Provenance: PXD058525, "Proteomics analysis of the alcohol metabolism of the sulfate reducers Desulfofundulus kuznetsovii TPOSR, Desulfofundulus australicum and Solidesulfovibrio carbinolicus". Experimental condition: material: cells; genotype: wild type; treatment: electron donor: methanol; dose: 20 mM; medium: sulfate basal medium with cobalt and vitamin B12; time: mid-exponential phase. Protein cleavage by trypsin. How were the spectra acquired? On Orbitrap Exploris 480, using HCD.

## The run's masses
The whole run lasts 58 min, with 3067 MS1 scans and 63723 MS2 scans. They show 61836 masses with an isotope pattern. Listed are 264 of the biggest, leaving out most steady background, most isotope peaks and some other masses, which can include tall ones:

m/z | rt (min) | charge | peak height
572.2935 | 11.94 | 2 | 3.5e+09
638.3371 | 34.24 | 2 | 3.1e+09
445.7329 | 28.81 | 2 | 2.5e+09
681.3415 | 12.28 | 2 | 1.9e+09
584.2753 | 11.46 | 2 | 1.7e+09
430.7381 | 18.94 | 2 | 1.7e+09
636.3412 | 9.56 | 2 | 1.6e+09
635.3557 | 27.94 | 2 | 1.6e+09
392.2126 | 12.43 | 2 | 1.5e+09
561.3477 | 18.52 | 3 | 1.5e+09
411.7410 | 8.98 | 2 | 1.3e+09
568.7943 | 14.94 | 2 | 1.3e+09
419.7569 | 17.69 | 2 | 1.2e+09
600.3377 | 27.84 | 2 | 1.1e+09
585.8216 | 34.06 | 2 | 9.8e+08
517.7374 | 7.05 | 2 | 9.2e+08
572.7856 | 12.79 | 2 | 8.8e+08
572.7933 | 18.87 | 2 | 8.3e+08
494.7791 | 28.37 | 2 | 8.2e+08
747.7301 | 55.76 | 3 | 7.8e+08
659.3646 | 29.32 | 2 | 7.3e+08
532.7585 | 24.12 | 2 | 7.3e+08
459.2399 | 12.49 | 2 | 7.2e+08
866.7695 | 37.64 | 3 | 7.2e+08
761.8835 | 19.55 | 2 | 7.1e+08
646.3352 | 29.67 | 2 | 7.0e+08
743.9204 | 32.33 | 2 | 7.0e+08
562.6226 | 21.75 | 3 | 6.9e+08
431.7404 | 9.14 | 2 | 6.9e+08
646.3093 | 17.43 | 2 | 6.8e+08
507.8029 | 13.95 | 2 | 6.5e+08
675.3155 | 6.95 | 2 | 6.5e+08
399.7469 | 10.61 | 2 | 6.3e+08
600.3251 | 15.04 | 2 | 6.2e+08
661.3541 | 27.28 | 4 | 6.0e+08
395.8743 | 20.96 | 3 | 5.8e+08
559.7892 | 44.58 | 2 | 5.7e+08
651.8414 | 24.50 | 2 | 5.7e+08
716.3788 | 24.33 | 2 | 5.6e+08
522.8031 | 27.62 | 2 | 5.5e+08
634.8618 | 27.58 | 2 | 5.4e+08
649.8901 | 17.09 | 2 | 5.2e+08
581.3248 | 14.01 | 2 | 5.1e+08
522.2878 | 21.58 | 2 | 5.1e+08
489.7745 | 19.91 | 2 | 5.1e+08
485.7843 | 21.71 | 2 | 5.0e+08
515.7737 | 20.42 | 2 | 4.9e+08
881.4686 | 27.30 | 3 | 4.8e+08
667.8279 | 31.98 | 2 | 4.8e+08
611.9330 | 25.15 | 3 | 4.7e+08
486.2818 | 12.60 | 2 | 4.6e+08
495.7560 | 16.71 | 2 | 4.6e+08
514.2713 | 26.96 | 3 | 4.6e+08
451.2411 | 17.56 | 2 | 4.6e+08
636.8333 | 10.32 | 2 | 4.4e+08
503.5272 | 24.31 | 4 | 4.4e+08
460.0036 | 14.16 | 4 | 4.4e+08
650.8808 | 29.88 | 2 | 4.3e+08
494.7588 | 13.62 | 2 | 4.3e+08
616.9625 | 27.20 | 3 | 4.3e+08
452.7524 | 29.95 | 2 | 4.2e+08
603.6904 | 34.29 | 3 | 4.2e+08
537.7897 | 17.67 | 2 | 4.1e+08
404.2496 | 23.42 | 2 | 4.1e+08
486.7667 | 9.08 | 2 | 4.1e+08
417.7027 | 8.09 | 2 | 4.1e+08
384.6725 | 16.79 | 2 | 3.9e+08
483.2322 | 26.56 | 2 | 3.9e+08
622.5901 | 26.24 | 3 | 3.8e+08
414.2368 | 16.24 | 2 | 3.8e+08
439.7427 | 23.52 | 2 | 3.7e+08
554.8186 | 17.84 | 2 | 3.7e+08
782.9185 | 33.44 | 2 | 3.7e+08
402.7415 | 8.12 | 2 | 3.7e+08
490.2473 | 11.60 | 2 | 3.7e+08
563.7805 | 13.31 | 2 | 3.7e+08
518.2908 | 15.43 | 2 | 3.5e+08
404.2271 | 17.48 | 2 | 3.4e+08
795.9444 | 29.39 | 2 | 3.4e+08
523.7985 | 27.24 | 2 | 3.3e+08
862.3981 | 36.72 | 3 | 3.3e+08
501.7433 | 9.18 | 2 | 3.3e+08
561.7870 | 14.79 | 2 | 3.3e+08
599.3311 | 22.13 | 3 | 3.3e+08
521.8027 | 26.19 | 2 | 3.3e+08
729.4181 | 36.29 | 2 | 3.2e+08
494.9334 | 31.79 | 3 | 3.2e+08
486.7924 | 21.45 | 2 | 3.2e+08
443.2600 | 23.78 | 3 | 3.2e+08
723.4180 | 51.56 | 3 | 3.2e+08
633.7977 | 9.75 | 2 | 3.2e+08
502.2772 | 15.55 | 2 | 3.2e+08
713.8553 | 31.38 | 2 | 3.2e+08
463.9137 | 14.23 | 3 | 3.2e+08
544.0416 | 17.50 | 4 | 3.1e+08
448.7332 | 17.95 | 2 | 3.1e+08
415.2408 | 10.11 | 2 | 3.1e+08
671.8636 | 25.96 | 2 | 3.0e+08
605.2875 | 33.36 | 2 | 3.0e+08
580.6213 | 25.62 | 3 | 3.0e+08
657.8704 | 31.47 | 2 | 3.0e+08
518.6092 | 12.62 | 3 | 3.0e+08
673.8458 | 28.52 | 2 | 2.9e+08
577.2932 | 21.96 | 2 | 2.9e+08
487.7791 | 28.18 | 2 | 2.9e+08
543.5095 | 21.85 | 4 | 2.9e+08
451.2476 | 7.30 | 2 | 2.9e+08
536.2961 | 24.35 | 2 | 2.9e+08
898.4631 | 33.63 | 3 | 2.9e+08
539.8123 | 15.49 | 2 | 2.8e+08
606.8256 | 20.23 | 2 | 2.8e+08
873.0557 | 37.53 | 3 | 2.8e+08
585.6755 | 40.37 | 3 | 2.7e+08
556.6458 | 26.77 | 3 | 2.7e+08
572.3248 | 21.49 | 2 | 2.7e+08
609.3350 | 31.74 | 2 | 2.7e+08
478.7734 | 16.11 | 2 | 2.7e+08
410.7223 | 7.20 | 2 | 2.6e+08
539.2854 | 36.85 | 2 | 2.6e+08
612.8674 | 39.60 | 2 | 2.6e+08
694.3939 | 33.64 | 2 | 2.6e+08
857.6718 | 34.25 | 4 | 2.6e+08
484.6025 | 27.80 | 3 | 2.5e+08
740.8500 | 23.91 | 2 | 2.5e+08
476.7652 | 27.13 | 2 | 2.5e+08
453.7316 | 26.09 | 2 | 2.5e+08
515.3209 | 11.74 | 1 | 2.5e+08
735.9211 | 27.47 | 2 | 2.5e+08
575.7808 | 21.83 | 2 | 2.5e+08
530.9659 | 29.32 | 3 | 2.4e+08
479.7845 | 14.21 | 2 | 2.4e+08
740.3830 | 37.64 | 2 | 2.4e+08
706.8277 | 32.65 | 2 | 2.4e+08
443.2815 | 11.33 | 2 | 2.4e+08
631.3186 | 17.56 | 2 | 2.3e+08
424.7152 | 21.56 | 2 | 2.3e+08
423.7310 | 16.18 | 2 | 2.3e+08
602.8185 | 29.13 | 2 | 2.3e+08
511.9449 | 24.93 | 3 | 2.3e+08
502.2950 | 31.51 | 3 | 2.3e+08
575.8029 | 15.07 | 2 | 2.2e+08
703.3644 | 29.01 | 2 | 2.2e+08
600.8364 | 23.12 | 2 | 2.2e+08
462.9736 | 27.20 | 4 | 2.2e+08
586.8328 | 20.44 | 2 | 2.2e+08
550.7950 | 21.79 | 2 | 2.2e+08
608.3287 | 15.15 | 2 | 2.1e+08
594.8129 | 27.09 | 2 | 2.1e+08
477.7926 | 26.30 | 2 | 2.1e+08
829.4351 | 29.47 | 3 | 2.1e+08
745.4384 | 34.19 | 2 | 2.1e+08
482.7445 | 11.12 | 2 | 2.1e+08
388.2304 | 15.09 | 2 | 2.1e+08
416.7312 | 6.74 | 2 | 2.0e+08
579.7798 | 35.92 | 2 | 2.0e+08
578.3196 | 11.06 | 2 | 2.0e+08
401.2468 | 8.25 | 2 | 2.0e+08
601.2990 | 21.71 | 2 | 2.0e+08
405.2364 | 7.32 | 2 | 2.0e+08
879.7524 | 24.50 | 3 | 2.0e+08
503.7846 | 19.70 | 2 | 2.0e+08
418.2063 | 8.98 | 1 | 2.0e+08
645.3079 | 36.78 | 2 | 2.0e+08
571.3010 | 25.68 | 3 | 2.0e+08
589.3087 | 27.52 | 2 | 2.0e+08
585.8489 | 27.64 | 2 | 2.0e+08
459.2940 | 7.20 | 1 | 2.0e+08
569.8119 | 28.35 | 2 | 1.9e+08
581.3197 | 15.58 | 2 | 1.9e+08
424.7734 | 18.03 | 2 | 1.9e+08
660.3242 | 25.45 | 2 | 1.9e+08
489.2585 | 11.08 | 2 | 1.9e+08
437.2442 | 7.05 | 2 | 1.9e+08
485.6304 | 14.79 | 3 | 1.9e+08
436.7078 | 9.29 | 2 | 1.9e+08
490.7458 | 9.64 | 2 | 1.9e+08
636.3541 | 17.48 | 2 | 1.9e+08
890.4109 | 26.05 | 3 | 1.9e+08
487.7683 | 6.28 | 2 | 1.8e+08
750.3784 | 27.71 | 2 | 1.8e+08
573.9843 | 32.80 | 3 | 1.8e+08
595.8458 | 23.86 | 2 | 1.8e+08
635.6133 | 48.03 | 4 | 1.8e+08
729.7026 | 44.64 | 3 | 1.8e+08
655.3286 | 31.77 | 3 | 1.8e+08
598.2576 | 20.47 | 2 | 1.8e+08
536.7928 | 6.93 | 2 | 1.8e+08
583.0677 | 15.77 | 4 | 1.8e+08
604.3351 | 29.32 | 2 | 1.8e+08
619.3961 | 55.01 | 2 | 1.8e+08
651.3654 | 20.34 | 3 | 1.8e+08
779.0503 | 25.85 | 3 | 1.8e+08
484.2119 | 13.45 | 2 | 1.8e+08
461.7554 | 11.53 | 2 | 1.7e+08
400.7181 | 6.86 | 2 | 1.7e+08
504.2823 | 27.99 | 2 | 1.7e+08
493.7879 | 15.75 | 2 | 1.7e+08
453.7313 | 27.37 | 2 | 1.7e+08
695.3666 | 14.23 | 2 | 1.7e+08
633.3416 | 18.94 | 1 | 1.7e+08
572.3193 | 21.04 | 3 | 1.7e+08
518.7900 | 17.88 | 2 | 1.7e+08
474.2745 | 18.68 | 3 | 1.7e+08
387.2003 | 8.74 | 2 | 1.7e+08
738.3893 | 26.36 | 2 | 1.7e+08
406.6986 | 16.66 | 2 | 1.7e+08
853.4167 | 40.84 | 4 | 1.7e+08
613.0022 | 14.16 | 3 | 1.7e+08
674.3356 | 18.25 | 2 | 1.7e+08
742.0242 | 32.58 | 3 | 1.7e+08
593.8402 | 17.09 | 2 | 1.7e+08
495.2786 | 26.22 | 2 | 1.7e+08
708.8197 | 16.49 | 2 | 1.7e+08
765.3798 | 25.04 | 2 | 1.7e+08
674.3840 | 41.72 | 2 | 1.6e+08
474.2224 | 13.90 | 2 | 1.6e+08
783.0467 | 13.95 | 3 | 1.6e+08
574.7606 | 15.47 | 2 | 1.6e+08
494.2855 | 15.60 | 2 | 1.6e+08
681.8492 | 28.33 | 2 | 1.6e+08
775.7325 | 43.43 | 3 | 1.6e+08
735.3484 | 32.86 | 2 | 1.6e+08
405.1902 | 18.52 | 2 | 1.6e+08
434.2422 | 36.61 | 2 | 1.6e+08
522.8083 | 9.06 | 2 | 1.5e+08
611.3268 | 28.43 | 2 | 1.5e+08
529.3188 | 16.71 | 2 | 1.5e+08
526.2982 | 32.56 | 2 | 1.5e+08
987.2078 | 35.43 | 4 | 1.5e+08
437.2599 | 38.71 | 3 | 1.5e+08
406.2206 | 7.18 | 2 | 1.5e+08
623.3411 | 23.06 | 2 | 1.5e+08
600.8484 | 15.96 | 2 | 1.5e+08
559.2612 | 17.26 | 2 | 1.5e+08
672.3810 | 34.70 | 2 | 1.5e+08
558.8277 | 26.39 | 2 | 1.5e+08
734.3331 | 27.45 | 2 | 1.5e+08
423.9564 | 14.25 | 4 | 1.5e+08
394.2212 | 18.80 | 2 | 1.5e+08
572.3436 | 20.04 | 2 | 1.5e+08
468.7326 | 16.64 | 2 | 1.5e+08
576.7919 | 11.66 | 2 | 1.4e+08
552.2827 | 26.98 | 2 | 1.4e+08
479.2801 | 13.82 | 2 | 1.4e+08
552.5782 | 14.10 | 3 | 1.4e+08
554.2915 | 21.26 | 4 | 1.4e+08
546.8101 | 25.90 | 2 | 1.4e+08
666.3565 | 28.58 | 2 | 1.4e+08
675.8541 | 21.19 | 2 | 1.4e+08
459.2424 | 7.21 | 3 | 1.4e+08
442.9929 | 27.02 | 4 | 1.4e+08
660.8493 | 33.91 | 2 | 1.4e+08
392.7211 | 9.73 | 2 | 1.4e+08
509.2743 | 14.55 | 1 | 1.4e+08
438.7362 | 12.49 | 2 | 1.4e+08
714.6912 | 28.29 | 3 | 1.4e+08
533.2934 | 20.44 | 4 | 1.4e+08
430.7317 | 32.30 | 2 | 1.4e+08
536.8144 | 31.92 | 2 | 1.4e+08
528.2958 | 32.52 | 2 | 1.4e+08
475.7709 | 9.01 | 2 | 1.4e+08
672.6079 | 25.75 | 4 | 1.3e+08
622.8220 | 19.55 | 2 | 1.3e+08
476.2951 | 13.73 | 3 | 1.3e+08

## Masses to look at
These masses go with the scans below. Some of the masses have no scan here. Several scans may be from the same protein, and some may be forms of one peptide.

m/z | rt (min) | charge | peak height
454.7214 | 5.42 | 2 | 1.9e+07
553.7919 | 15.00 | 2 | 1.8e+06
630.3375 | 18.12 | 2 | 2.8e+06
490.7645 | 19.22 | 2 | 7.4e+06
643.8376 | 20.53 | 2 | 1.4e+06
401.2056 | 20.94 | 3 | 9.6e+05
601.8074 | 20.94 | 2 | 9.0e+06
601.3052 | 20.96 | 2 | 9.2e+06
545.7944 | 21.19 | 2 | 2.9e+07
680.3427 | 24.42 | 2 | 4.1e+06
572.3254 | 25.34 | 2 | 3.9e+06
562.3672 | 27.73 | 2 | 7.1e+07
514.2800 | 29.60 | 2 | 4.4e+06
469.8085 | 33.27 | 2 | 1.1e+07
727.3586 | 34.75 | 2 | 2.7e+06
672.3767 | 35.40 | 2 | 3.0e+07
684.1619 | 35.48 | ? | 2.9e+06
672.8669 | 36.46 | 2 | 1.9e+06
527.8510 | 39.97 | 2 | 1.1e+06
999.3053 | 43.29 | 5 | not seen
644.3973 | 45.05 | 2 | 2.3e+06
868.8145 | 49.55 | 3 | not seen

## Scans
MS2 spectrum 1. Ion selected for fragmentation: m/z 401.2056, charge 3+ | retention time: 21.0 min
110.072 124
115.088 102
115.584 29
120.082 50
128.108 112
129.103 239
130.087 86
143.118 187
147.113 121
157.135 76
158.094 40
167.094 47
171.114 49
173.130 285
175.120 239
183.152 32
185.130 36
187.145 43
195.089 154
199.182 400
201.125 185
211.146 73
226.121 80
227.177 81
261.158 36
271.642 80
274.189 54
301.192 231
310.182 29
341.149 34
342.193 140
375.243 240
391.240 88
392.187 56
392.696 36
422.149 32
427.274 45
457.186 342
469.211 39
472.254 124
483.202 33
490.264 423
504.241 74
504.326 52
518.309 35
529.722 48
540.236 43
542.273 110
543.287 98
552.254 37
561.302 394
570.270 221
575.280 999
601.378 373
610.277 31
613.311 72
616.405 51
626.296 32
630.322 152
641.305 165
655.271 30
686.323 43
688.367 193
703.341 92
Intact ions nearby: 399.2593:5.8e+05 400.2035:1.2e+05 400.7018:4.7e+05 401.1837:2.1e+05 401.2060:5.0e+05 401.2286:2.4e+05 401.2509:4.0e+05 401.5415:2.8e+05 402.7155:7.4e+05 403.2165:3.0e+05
Identified fragments:
m/z 175.120: y(1)
m/z 274.189: y(2)
m/z 490.264: y(4)
m/z 561.302: y(5)
m/z 195.089: b(2)
m/z 457.186: b(4)
m/z 570.270: b(5)
m/z 641.305: b(6)
m/z 158.094: y(1)-17
m/z 472.254: y(4)-18
m/z 543.287: y(5)-18
m/z 552.254: b(5)-18
m/z 167.094: a(2)
m/z 542.273: a(5)
m/z 613.311: a(6)
m/z 110.072: H immonium
m/z 120.082: F immonium
What it could be: {"GHFDLAADTVR": 0.99}

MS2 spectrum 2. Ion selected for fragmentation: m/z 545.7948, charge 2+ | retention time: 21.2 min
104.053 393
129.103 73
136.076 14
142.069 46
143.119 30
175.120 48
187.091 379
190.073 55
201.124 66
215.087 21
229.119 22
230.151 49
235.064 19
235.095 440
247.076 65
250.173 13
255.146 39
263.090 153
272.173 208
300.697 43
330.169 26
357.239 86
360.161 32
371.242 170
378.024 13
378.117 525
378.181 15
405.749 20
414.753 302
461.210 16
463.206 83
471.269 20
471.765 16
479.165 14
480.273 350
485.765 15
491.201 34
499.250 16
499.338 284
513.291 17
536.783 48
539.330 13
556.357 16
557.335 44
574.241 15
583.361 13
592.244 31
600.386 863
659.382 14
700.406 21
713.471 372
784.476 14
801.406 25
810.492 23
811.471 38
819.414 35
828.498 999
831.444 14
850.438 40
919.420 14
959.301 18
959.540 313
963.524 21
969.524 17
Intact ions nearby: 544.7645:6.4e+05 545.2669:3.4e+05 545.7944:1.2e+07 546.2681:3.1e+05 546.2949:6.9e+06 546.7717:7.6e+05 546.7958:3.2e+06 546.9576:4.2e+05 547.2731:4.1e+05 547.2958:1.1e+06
Identified fragments:
m/z 175.120: y(1)
m/z 272.173: y(2)
m/z 371.242: y(3)
m/z 499.338: y(4)
m/z 250.173: y(4)^2
m/z 600.386: y(5)
m/z 300.697: y(5)^2
m/z 713.471: y(6)
m/z 357.239: y(6)^2
m/z 828.498: y(7)
m/z 414.753: y(7)^2
m/z 959.540: y(8)
m/z 480.273: y(8)^2
m/z 263.090: b(2)
m/z 378.117: b(3)
m/z 491.201: b(4)
m/z 592.244: b(5)
m/z 819.414: b(7)
m/z 255.146: y(2)-17
m/z 583.361: y(5)-17
m/z 810.492: y(7)-18
m/z 811.471: y(7)-17
m/z 405.749: y(7)-18^2
m/z 471.269: y(8)-18^2
m/z 471.765: y(8)-17^2
m/z 574.241: b(5)-18
m/z 801.406: b(7)-18
m/z 235.095: a(2)
m/z 463.206: a(4)
m/z 201.124: internal DI-28
m/z 229.119: internal DI
m/z 230.151: internal TK
m/z 247.076: internal MD
m/z 330.169: internal DIT
m/z 360.161: internal MDI
m/z 461.210: internal MDIT
m/z 104.053: M immonium
What it could be: {"MMDITKVPR": 0.99}

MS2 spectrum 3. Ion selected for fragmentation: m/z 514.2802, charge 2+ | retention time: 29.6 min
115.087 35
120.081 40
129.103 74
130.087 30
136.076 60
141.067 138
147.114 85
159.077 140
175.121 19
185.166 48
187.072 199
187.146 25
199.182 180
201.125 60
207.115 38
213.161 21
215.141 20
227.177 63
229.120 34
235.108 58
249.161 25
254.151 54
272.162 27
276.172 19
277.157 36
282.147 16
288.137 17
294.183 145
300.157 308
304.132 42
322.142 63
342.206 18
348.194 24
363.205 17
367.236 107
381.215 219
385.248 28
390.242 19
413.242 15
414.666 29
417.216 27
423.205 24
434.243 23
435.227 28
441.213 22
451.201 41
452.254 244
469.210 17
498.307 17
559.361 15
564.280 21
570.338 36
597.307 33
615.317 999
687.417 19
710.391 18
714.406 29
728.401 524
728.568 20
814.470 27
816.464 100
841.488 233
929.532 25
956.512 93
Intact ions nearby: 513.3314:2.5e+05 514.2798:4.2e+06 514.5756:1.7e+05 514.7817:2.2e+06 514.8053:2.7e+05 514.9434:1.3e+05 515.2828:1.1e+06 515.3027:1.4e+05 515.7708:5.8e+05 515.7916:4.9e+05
Identified fragments:
m/z 147.114: y(1)
m/z 294.183: y(2)
m/z 381.215: y(3)
m/z 452.254: y(4)
m/z 615.317: y(5)
m/z 728.401: y(6)
m/z 841.488: y(7)
m/z 956.512: y(8)
m/z 187.072: b(2)
m/z 300.157: b(3)
m/z 413.242: b(4)
m/z 129.103: y(1)-18
m/z 130.087: y(1)-17
m/z 276.172: y(2)-18
m/z 277.157: y(2)-17
m/z 363.205: y(3)-18
m/z 434.243: y(4)-18
m/z 435.227: y(4)-17
m/z 597.307: y(5)-18
m/z 710.391: y(6)-18
m/z 282.147: b(3)-18
m/z 159.077: a(2)
m/z 272.162: a(3)
m/z 385.248: a(4)
m/z 199.182: internal LI-28
m/z 201.125: internal DL-28
m/z 207.115: internal YA-28
m/z 227.177: internal LI
m/z 229.120: internal DL
m/z 235.108: internal YA
m/z 304.132: internal YAS-18
m/z 322.142: internal YAS
m/z 342.206: internal DLI
m/z 348.194: internal IYA
m/z 390.242: internal LIY
m/z 469.210: internal YASF
m/z 120.081: F immonium
m/z 136.076: Y immonium
What it could be: {"ADLIYASFK": 0.99}

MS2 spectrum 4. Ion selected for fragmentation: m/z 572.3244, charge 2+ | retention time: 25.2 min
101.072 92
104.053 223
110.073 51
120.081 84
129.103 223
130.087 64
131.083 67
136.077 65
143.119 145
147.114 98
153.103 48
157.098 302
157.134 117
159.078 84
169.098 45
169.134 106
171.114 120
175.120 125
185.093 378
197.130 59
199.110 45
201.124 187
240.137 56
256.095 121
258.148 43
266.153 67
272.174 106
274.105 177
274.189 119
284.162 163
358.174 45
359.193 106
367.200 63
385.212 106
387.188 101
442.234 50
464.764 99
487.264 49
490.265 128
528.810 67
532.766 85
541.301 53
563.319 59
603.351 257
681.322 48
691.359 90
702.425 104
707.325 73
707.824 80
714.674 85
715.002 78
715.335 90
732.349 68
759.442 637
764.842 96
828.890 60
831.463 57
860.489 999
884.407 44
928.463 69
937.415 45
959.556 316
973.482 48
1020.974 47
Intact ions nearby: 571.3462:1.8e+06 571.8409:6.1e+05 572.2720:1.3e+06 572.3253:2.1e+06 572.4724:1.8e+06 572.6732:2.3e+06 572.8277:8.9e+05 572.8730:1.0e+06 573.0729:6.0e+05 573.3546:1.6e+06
Identified fragments:
m/z 175.120: y(1)
m/z 274.189: y(2)
m/z 490.265: y(4)
m/z 603.351: y(5)
m/z 702.425: y(6)
m/z 759.442: y(7)
m/z 860.489: y(8)
m/z 959.556: y(9)
m/z 528.810: y(10)^2
m/z 185.093: b(2)
m/z 284.162: b(3)
m/z 385.212: b(4)
m/z 442.234: b(5)
m/z 541.301: b(6)
m/z 266.153: b(3)-18
m/z 367.200: b(4)-18
m/z 157.098: a(2)
m/z 563.319: precursor-18^2
m/z 131.083: internal TG-28
m/z 159.078: internal TG
m/z 169.134: internal PV-28
m/z 197.130: internal PV
m/z 201.124: internal VT
m/z 240.137: internal VTG-18
m/z 258.148: internal VTG
What it could be: {"SPVTGVISEVR": 0.99}

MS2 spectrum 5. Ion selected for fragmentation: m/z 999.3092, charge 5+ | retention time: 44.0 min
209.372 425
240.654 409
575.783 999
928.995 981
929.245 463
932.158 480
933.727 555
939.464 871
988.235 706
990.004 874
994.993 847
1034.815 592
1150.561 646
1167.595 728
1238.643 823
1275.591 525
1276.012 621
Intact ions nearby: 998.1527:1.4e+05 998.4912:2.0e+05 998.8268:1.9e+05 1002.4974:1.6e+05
Identified fragments: no ion series assigned
What it could be: no reliable match

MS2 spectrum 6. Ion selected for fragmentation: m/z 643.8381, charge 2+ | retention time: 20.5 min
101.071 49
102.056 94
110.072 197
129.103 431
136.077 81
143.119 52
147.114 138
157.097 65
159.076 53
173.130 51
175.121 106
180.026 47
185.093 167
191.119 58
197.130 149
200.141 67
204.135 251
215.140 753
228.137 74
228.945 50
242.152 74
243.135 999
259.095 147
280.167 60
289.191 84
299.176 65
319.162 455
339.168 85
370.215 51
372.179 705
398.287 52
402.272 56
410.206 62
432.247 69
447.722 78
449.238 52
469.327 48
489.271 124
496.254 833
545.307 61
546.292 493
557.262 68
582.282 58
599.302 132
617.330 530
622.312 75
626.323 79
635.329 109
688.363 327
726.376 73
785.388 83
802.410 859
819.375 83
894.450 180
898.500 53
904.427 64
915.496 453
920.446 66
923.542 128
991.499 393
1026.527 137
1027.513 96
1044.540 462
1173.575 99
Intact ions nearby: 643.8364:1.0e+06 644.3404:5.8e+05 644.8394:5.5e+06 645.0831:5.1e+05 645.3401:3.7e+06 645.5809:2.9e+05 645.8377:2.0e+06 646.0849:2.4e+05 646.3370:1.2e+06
Identified fragments:
m/z 147.114: y(1)
m/z 204.135: y(2)
m/z 432.247: y(4)
m/z 915.496: y(9)
m/z 1044.540: y(10)
m/z 243.135: b(2)
m/z 372.179: b(3)
m/z 129.103: y(1)-18
m/z 1026.527: y(10)-18
m/z 1027.513: y(10)-17
m/z 102.056: a(1)
m/z 215.140: a(2)
m/z 635.329: precursor-17^2
What it could be: {"ELEAAPIMVEGK": 0.35, "something unlisted": 0.65}

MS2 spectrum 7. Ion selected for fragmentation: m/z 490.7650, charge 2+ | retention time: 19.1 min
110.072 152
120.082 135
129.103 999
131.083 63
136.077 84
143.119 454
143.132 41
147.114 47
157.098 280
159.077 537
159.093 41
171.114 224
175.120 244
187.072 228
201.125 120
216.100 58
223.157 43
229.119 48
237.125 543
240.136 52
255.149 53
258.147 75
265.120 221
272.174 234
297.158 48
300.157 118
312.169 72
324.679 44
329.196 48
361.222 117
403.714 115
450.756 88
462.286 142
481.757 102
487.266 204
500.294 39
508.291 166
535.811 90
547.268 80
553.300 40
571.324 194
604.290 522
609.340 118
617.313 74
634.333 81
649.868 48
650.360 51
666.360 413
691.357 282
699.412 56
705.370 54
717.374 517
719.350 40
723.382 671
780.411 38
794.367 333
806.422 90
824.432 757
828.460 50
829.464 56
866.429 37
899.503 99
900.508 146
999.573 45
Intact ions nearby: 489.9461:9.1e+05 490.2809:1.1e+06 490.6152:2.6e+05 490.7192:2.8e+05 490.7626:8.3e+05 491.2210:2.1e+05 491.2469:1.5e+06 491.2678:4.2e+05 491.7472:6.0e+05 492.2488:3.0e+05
Identified fragments:
m/z 175.120: y(1)
m/z 361.222: y(3)
m/z 508.291: y(4)
m/z 609.340: y(5)
m/z 666.360: y(6)
m/z 723.382: y(7)
m/z 824.432: y(8)
m/z 157.098: b(2)
m/z 258.147: b(3)
m/z 324.679: y(6)-18^2
m/z 705.370: y(7)-18
m/z 806.422: y(8)-18
m/z 403.714: y(8)-18^2
m/z 240.136: b(3)-18
m/z 297.158: b(4)-18
m/z 129.103: a(2)
m/z 481.757: precursor-18^2
m/z 216.100: internal TGG
m/z 120.082: F immonium
What it could be: {"GVTGGTFSVR": 0.99}
Probable co-eluting peptide: AVEVAVAEKPELGR, charge 3, m/z 489.95; its peaks: b(2) 171.114, b(3) 300.157, y(5) 571.324, y(7) 828.460, y(8) 899.503

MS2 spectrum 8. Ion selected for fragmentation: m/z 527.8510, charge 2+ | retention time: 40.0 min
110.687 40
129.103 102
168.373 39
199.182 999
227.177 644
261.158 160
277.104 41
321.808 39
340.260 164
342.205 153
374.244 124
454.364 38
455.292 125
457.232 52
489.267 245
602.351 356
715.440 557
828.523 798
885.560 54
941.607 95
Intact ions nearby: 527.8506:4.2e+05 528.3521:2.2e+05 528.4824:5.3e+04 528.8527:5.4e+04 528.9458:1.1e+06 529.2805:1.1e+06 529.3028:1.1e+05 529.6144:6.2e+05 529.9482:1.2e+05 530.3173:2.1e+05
Identified fragments:
m/z 261.158: y(2)
m/z 374.244: y(3)
m/z 489.267: y(4)
m/z 602.351: y(5)
m/z 715.440: y(6)
m/z 828.523: y(7)
m/z 941.607: y(8)
m/z 227.177: b(2)
m/z 340.260: b(3)
m/z 129.103: y(1)-18
m/z 199.182: a(2)
m/z 342.205: internal LLD
m/z 455.292: internal ILLD
What it could be: {"LLILLDLNK": 0.99}

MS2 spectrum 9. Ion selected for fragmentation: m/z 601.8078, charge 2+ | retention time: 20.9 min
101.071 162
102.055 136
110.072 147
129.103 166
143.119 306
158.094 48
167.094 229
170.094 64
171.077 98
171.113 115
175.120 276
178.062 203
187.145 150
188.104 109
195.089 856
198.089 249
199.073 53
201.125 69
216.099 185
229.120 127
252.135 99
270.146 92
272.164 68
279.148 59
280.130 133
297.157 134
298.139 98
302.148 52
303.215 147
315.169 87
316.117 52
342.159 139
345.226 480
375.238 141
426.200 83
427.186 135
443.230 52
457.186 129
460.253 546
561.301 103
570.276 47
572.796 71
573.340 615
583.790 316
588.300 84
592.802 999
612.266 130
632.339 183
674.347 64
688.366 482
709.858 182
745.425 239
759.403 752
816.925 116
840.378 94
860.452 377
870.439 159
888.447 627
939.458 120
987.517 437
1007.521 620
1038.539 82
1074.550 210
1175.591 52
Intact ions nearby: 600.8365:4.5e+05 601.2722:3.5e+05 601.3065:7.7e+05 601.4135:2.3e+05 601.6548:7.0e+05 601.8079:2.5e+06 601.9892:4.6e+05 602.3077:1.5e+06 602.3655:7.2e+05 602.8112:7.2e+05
Identified fragments:
m/z 175.120: y(1)
m/z 375.238: y(3)
m/z 561.301: y(5)
m/z 632.339: y(6)
m/z 745.425: y(7)
m/z 860.452: y(8)
m/z 1007.521: y(9)
m/z 572.796: y(10)^2
m/z 195.089: b(2)
m/z 342.159: b(3)
m/z 457.186: b(4)
m/z 570.276: b(5)
m/z 158.094: y(1)-17
m/z 167.094: a(2)
m/z 110.072: H immonium
What it could be: {"GHFDLAADTVR isolated at M+1": 0.99}

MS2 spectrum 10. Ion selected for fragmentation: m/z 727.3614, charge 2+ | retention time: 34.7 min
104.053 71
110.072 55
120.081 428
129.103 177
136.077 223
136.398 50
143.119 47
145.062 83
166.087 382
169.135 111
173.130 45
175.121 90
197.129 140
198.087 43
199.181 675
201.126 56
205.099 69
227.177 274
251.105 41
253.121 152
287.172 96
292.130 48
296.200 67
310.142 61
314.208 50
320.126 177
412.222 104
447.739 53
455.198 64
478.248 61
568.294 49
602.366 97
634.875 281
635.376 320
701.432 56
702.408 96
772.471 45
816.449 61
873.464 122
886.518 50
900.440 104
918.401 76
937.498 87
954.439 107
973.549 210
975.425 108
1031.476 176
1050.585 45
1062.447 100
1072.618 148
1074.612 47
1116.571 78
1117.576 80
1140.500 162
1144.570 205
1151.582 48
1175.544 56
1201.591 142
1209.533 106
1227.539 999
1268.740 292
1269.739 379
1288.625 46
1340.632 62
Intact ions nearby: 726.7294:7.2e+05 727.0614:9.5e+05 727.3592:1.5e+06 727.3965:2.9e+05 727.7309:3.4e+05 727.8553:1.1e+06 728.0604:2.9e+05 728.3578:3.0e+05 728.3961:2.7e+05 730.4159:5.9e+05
Identified fragments:
m/z 166.087: y(1)
m/z 253.121: y(2)
m/z 310.142: y(3)
m/z 954.439: y(8)
m/z 1140.500: y(10)
m/z 1227.539: y(11)
m/z 1340.632: y(12)
m/z 227.177: b(2)
m/z 314.208: b(3)
m/z 900.440: b(8)
m/z 1031.476: b(9)
m/z 1144.570: b(10)
m/z 1201.591: b(11)
m/z 1288.625: b(12)
m/z 292.130: y(3)-18
m/z 1209.533: y(11)-18
m/z 296.200: b(3)-18
m/z 199.181: a(2)
m/z 1116.571: a(10)
m/z 145.062: internal SG
m/z 173.130: internal LS-28
m/z 201.126: internal LS
m/z 104.053: M immonium
m/z 120.081: F immonium
m/z 1117.576: a(10)+i
What it could be: {"LLSGEERDMLGSF": 0.99}
Probable co-eluting peptide: FGDYLASGVPVVSNAVGEIKR, charge 3, m/z 726.73; its peaks: y(1) 175.121, b(2) 205.099, b(3) 320.126, y(5) 602.366, y(6) 701.432, y(7) 772.471, y(8) 886.518, y(9) 973.549, y(10) 1072.618, y(12) 1268.740

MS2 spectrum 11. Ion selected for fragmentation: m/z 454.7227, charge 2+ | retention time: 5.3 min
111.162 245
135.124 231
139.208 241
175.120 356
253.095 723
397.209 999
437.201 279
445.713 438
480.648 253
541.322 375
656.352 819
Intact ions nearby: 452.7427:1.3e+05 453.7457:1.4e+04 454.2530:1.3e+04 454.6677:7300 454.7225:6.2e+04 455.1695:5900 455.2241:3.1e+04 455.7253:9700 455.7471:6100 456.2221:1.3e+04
Identified fragments:
m/z 175.120: y(1)
m/z 541.322: y(4)
m/z 656.352: y(5)
m/z 397.209: y(6)^2
m/z 253.095: b(2)
m/z 445.713: precursor-18^2
What it could be: {"DHDKHTR": 0.99}

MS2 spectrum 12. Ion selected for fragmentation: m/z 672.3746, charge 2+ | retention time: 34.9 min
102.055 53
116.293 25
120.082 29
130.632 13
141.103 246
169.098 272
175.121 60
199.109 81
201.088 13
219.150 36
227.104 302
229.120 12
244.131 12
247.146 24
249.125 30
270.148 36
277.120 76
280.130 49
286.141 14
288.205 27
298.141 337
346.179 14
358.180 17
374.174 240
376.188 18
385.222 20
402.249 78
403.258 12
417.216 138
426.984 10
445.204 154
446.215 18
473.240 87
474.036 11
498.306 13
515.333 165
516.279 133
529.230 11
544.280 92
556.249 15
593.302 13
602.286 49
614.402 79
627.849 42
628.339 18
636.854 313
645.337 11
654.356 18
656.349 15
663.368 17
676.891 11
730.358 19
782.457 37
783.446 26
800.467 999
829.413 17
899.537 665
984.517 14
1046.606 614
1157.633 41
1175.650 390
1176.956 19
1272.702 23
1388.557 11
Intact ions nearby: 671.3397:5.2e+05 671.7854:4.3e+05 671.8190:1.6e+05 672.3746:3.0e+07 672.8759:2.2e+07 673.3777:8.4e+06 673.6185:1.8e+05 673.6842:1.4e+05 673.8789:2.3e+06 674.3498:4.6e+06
Identified fragments:
m/z 175.121: y(1)
m/z 288.205: y(2)
m/z 402.249: y(3)
m/z 515.333: y(4)
m/z 614.402: y(5)
m/z 800.467: y(7)
m/z 899.537: y(8)
m/z 1046.606: y(9)
m/z 1175.650: y(10)
m/z 1272.702: y(11)
m/z 636.854: y(11)^2
m/z 169.098: b(2)
m/z 298.141: b(3)
m/z 544.280: b(5)
m/z 829.413: b(8)
m/z 385.222: y(3)-17
m/z 498.306: y(4)-17
m/z 782.457: y(7)-18
m/z 783.446: y(7)-17
m/z 1157.633: y(10)-18
m/z 627.849: y(11)-18^2
m/z 628.339: y(11)-17^2
m/z 280.130: b(3)-18
m/z 141.103: a(2)
m/z 270.148: a(3)
m/z 663.368: precursor-18^2
m/z 199.109: internal PE-28
m/z 219.150: internal FV-28
m/z 227.104: internal PE
m/z 229.120: internal VE
m/z 247.146: internal FV
m/z 249.125: internal EF-28
m/z 277.120: internal EF
m/z 286.141: internal VEG
m/z 358.180: internal EFV-18
m/z 374.174: internal PEF
m/z 376.188: internal EFV
m/z 473.240: internal PEFV
m/z 602.286: internal PEFVE
m/z 102.055: E immonium
m/z 120.082: F immonium
What it could be: {"APEFVEGVINLR": 0.99}

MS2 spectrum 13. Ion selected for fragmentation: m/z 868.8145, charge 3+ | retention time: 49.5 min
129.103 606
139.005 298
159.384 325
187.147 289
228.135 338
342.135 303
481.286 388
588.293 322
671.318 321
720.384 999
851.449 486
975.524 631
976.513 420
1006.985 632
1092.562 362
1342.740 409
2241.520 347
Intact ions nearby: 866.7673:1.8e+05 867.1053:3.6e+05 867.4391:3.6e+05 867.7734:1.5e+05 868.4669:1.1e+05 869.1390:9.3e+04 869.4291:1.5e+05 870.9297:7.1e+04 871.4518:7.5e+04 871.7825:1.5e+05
Identified fragments: no ion series assigned
What it could be: unidentified

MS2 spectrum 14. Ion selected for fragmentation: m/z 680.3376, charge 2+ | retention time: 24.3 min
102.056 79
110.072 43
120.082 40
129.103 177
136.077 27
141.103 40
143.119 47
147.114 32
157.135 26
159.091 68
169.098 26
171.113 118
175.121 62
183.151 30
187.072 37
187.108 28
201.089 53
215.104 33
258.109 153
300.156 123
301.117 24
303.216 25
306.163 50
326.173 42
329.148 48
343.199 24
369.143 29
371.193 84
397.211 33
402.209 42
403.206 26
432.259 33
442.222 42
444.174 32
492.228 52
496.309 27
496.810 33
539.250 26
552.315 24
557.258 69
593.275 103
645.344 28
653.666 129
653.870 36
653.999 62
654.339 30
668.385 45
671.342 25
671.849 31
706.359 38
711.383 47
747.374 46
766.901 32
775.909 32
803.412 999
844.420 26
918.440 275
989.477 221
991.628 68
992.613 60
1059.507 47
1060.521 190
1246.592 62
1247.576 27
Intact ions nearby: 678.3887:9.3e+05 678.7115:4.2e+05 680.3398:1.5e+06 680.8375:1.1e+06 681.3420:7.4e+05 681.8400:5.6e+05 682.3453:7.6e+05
Identified fragments:
m/z 175.121: y(1)
m/z 306.163: y(2)
m/z 492.228: y(4)
m/z 593.275: y(5)
m/z 706.359: y(6)
m/z 803.412: y(7)
m/z 402.209: y(7)^2
m/z 918.440: y(8)
m/z 989.477: y(9)
m/z 1060.521: y(10)
m/z 1246.592: y(12)
m/z 171.113: b(2)
m/z 300.156: b(3)
m/z 371.193: b(4)
m/z 557.258: b(6)
m/z 539.250: b(6)-18
m/z 143.119: a(2)
m/z 343.199: a(4)
m/z 187.072: internal GE
m/z 201.089: internal EA
m/z 258.109: internal GEA
m/z 326.173: internal DPI
m/z 329.148: internal GEAA
m/z 397.211: internal ADPI
m/z 102.056: E immonium
What it could be: {"LGEAADPITGEMR": 0.99}

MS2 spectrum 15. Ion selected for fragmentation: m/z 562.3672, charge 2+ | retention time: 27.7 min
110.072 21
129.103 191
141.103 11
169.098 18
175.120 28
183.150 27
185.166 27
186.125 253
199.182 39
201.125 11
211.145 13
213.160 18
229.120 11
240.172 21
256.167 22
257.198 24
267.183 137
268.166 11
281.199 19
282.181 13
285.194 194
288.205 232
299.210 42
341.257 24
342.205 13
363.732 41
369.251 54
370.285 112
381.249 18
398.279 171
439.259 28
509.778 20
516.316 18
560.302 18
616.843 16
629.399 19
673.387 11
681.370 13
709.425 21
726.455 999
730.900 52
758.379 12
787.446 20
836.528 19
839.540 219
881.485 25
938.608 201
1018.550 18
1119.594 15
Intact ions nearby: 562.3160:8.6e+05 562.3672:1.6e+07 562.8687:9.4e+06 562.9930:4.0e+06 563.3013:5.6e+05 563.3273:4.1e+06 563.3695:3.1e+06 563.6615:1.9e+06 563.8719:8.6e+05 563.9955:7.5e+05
Identified fragments:
m/z 175.120: y(1)
m/z 288.205: y(2)
m/z 516.316: y(4)
m/z 629.399: y(5)
m/z 726.455: y(6)
m/z 363.732: y(6)^2
m/z 839.540: y(7)
m/z 938.608: y(8)
m/z 186.125: b(2)
m/z 285.194: b(3)
m/z 398.279: b(4)
m/z 836.528: b(8)
m/z 709.425: y(6)-17
m/z 169.098: b(2)-17
m/z 267.183: b(3)-18
m/z 268.166: b(3)-17
m/z 381.249: b(4)-17
m/z 257.198: a(3)
m/z 370.285: a(4)
m/z 183.150: internal IP-28
m/z 185.166: internal VI-28
m/z 201.125: internal ID-28
m/z 211.145: internal IP
m/z 213.160: internal VI
m/z 229.120: internal ID
m/z 341.257: internal KVI
m/z 342.205: internal IID
m/z 439.259: internal PIID
What it could be: {"GKVIPIIDLR": 0.99}

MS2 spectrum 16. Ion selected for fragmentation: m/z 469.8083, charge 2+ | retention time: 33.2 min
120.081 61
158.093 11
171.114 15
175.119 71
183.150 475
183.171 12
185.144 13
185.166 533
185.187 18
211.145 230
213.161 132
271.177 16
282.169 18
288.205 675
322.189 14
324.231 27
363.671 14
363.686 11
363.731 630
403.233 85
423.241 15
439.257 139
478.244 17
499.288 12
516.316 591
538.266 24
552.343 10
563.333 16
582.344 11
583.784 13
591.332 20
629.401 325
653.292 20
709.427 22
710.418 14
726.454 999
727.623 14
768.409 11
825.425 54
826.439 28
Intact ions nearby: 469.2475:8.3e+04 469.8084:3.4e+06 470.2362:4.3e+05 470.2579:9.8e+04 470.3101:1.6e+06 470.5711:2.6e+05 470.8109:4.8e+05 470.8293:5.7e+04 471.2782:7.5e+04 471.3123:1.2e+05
Relative to scan 15, the neutral mass is about 185.12 Da lighter. The peaks in common include scan 15's y(1), y(2), y(4), y(5), y(6) and y(6)^2. Shifted by that mass: that scan's b(4) to 213.161 (b(2) here).
Identified fragments:
m/z 175.119: y(1)
m/z 288.205: y(2)
m/z 403.233: y(3)
m/z 516.316: y(4)
m/z 629.401: y(5)
m/z 726.454: y(6)
m/z 363.731: y(6)^2
m/z 213.161: b(2)
m/z 158.093: y(1)-17
m/z 271.177: y(2)-17
m/z 499.288: y(4)-17
m/z 709.427: y(6)-17
m/z 185.166: a(2)
m/z 183.150: internal IP-28
m/z 211.145: internal IP
m/z 324.231: internal IPI
m/z 439.257: internal PIID
m/z 552.343: internal PIIDL
What it could be: {"VIPIIDLR": 0.99}

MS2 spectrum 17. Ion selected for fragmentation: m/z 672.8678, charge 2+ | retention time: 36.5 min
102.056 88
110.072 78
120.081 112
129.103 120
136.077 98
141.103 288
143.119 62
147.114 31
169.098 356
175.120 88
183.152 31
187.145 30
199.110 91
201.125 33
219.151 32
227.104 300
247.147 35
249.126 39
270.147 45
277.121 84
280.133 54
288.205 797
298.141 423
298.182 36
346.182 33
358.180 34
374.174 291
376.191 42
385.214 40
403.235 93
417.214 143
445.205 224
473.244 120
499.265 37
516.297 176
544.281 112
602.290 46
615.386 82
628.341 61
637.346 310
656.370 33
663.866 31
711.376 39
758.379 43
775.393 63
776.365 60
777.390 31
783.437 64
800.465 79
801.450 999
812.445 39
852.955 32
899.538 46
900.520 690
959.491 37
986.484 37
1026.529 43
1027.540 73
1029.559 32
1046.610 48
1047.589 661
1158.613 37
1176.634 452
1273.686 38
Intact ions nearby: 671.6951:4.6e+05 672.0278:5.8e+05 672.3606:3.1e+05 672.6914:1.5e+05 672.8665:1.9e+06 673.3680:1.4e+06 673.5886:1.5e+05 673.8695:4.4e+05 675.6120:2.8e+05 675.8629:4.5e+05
Compared with scan 12, this peptide measures about 0.99 Da heavier. Recurring here: scan 12's b(2), b(3), b(5), y(1) and y(2). Moved by the same mass: scan 12's y(3) to 403.235, y(5) to 615.386, y(7) to 801.450, y(8) to 900.520, y(9) to 1047.589.
Identified fragments:
m/z 175.120: y(1)
m/z 288.205: y(2)
m/z 403.235: y(3)
m/z 615.386: y(5)
m/z 801.450: y(7)
m/z 900.520: y(8)
m/z 1047.589: y(9)
m/z 1176.634: y(10)
m/z 1273.686: y(11)
m/z 637.346: y(11)^2
m/z 169.098: b(2)
m/z 298.141: b(3)
m/z 544.281: b(5)
m/z 783.437: y(7)-18
m/z 1158.613: y(10)-18
m/z 628.341: y(11)-18^2
m/z 280.133: b(3)-18
m/z 141.103: a(2)
m/z 270.147: a(3)
m/z 663.866: precursor-18^2
m/z 199.110: internal PE-28
m/z 219.151: internal FV-28
m/z 227.104: internal PE
m/z 247.147: internal FV
m/z 249.126: internal EF-28
m/z 277.121: internal EF
m/z 358.180: internal EFV-18
m/z 374.174: internal PEF
m/z 376.191: internal EFV
m/z 385.214: internal VEGV
m/z 473.244: internal PEFV
m/z 102.056: E immonium
m/z 120.081: F immonium
What it could be: {"APEFVEGVIN(deam)LR": 0.99}

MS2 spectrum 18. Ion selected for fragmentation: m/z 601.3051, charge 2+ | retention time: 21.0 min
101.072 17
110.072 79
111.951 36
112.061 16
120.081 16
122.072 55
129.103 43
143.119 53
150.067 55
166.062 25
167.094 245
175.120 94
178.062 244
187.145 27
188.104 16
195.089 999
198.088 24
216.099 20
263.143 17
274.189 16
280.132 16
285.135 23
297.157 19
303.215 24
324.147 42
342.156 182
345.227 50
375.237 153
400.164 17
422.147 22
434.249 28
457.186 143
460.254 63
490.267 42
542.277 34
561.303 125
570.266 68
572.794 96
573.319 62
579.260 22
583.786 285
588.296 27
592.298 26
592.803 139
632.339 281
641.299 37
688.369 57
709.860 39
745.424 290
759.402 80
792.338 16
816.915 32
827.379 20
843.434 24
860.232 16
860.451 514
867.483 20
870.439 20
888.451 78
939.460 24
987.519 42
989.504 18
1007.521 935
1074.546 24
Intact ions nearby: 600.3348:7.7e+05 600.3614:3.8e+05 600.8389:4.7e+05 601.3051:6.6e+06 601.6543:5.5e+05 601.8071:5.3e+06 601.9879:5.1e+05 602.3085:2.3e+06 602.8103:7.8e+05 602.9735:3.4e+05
The same neutral mass as scan 1, at another charge and at about the same time. The peaks in common include that scan's b(2), b(4), b(5), y(1), y(2), y(4) and y(5).
Identified fragments:
m/z 175.120: y(1)
m/z 274.189: y(2)
m/z 375.237: y(3)
m/z 490.267: y(4)
m/z 561.303: y(5)
m/z 632.339: y(6)
m/z 745.424: y(7)
m/z 860.451: y(8)
m/z 1007.521: y(9)
m/z 572.794: y(10)^2
m/z 195.089: b(2)
m/z 342.156: b(3)
m/z 457.186: b(4)
m/z 570.266: b(5)
m/z 827.379: b(8)
m/z 989.504: y(9)-18
m/z 324.147: b(3)-18
m/z 167.094: a(2)
m/z 542.277: a(5)
m/z 592.298: precursor-18^2
m/z 285.135: internal HF
m/z 400.164: internal HFD
m/z 110.072: H immonium
m/z 120.081: F immonium
What it could be: {"GHFDLAADTVR": 0.99}

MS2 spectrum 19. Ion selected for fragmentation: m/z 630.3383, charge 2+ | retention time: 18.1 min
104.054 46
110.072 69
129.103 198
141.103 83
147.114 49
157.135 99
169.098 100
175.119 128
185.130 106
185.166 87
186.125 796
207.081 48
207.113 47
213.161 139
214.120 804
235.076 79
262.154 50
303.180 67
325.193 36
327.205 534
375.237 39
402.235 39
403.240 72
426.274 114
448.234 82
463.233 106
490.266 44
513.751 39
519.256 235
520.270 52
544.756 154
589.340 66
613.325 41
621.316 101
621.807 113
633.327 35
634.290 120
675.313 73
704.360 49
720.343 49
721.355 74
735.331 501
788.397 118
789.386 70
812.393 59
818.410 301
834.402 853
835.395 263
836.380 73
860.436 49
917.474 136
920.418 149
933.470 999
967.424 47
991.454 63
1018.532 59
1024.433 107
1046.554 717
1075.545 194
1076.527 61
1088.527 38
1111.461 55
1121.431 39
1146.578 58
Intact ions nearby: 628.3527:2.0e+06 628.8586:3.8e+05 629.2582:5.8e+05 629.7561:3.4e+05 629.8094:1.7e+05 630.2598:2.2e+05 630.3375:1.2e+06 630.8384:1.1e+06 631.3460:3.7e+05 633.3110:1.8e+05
Identified fragments:
m/z 175.119: y(1)
m/z 303.180: y(3)
m/z 519.256: y(5)
m/z 735.331: y(7)
m/z 834.402: y(8)
m/z 933.470: y(9)
m/z 1046.554: y(10)
m/z 214.120: b(2)
m/z 327.205: b(3)
m/z 426.274: b(4)
m/z 186.125: a(2)
m/z 185.166: internal VI-28
m/z 213.161: internal VI
What it could be: {"NVIVVTDSEGAR": 0.99}

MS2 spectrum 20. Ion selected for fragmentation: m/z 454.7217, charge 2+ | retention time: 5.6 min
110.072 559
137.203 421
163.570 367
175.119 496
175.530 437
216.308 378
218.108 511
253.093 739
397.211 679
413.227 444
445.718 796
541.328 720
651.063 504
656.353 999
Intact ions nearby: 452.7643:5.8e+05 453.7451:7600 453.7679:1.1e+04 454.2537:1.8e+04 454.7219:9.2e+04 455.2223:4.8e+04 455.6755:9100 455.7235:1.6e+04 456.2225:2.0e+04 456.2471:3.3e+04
Same precursor as scan 11 and at about the same time. The peaks in common include that scan's b(2), y(1), y(4), y(5) and y(6)^2.
Identified fragments:
m/z 175.119: y(1)
m/z 413.227: y(3)
m/z 541.328: y(4)
m/z 656.353: y(5)
m/z 397.211: y(6)^2
m/z 253.093: b(2)
m/z 445.718: precursor-18^2
m/z 110.072: H immonium
What it could be: {"DHDKHTR": 0.99}

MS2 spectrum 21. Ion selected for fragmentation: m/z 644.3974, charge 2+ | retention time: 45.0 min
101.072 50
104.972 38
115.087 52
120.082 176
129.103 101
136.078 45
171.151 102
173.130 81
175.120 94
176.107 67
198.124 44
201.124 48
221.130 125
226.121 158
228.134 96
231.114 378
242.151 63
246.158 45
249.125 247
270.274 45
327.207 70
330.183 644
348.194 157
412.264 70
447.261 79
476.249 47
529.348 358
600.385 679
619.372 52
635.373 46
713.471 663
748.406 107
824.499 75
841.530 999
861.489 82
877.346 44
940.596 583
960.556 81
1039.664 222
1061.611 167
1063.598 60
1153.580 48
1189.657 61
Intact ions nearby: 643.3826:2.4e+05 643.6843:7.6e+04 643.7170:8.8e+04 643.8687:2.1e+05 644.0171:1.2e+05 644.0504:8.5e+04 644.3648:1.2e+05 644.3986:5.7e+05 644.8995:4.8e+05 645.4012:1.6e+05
Identified fragments:
m/z 175.120: y(1)
m/z 246.158: y(2)
m/z 529.348: y(5)
m/z 600.385: y(6)
m/z 713.471: y(7)
m/z 841.530: y(8)
m/z 940.596: y(9)
m/z 1039.664: y(10)
m/z 249.125: b(2)
m/z 348.194: b(3)
m/z 447.261: b(4)
m/z 824.499: y(8)-17
m/z 231.114: b(2)-18
m/z 330.183: b(3)-18
m/z 221.130: a(2)
m/z 173.130: internal TV-28
m/z 201.124: internal TV
m/z 228.134: internal VQ
m/z 242.151: internal QI
m/z 327.207: internal VVQ
m/z 101.072: Q immonium
m/z 120.082: F immonium
What it could be: {"FTVVQIAGLIAR": 0.99}
Probable co-eluting peptide: PQTVIELLMSR, charge 2, m/z 643.86; its peaks: b(2) 226.121, y(6) 748.406, y(7) 861.489, y(8) 960.556, y(9) 1061.611

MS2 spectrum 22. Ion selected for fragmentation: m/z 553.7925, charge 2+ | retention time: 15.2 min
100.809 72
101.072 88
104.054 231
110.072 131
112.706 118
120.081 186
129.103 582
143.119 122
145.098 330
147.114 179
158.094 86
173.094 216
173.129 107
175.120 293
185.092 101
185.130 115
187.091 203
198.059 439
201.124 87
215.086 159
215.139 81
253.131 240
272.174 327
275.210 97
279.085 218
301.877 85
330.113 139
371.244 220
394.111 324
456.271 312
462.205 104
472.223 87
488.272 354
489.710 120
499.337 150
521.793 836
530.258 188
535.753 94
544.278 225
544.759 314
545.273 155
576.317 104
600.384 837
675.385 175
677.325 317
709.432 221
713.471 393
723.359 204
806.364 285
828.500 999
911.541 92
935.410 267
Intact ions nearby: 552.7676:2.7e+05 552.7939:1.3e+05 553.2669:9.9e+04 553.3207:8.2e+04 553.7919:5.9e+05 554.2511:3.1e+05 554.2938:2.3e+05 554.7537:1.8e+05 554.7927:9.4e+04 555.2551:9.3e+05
Relative to scan 2, this peptide measures about 16.00 Da heavier. Recurring here: scan 2's y(1), y(2), y(3), y(4), y(5), y(6) and y(7). Moved by the same mass, divided by the ion's charge: that scan's b(2) to 279.085, b(3) to 394.111, y(8)^2 to 488.272.
Identified fragments:
m/z 175.120: y(1)
m/z 272.174: y(2)
m/z 371.244: y(3)
m/z 499.337: y(4)
m/z 600.384: y(5)
m/z 713.471: y(6)
m/z 828.500: y(7)
m/z 488.272: y(8)^2
m/z 279.085: b(2)
m/z 394.111: b(3)
m/z 158.094: y(1)-17
m/z 911.541: y(8)-64
m/z 456.271: y(8)-64^2
m/z 215.086: b(2)-64
m/z 330.113: b(3)-64
m/z 521.793: precursor-64^2
m/z 104.054: M immonium
What it could be: {"MM(ox)DITKVPR": 0.90, "M(ox)MDITKVPR": 0.10}
Same sequence; the site is what is uncertain.
Probable co-eluting peptide: TAEEFSMHR, charge 2, m/z 554.25; its peaks: b(2) 173.094, y(4) 530.258, y(5) 677.325, y(6) 806.364, y(7) 935.410

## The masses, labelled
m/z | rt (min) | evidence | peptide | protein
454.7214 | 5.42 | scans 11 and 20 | DHDKHTR | Chemotaxis protein CheW (A0A4P6HLF8)
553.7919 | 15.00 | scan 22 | MM(ox)DITKVPR (site uncertain) | Chemotaxis protein CheW (A0A4P6HLF8)
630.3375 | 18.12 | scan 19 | NVIVVTDSEGAR | psd
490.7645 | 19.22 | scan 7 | GVTGGTFSVR | Phage tail protein (A0A4P6HP90)
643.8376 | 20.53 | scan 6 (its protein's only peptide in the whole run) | ELEAAPIMVEGK (only a guess) | Major Facilitator Superfamily protein (A0A1M4T071), if the peptide is right (rests on one peptide)
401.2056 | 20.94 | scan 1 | GHFDLAADTVR | Phage tail protein (A0A4P6HP90)
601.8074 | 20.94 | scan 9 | GHFDLAADTVR isolated at M+1 | Phage tail protein (A0A4P6HP90)
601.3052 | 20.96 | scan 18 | GHFDLAADTVR | Phage tail protein (A0A4P6HP90)
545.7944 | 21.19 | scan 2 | MMDITKVPR | Chemotaxis protein CheW (A0A4P6HLF8)
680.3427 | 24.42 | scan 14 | LGEAADPITGEMR | psd
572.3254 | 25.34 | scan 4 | SPVTGVISEVR | psd
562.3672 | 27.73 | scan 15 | GKVIPIIDLR | Chemotaxis protein CheW (A0A4P6HLF8)
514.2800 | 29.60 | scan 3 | ADLIYASFK | Phage tail protein (A0A4P6HP90)
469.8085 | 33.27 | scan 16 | VIPIIDLR | Chemotaxis protein CheW (A0A4P6HLF8)
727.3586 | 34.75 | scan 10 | LLSGEERDMLGSF | Chemotaxis protein CheW (A0A4P6HLF8)
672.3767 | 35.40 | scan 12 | APEFVEGVINLR | Chemotaxis protein CheW (A0A4P6HLF8)
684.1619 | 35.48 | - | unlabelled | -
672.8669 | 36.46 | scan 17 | APEFVEGVIN(deam)LR | Chemotaxis protein CheW (A0A4P6HLF8)
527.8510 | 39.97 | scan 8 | LLILLDLNK | Chemotaxis protein CheW (A0A4P6HLF8)
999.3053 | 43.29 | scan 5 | unlabelled | -
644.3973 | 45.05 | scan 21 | FTVVQIAGLIAR | psd
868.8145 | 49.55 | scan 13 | unlabelled | -

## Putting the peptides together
- Scans 1, 3, 7, 9 and 18: 3 peptides of Phage tail protein (C3Y92_18345, A0A4P6HP90, Solidesulfovibrio carbinolicus). These scans cover residues 2-10, 16-26 and 120-129 of its 139 residues.
- Scans 2, 8, 10, 11, 12, 15, 16, 17, 20 and 22: 7 peptides of Chemotaxis protein CheW (C3Y92_09935, A0A4P6HLF8, Solidesulfovibrio carbinolicus). These scans cover residues 38-68, 77-83 and 137-158 of its 158 residues.
- Scans 4, 14, 19 and 21: 4 peptides of Phosphatidylserine decarboxylase proenzyme (psd, A0A4P6HLX4, Solidesulfovibrio carbinolicus). These scans cover residues 74-86, 103-113 and 134-157 of its 214 residues.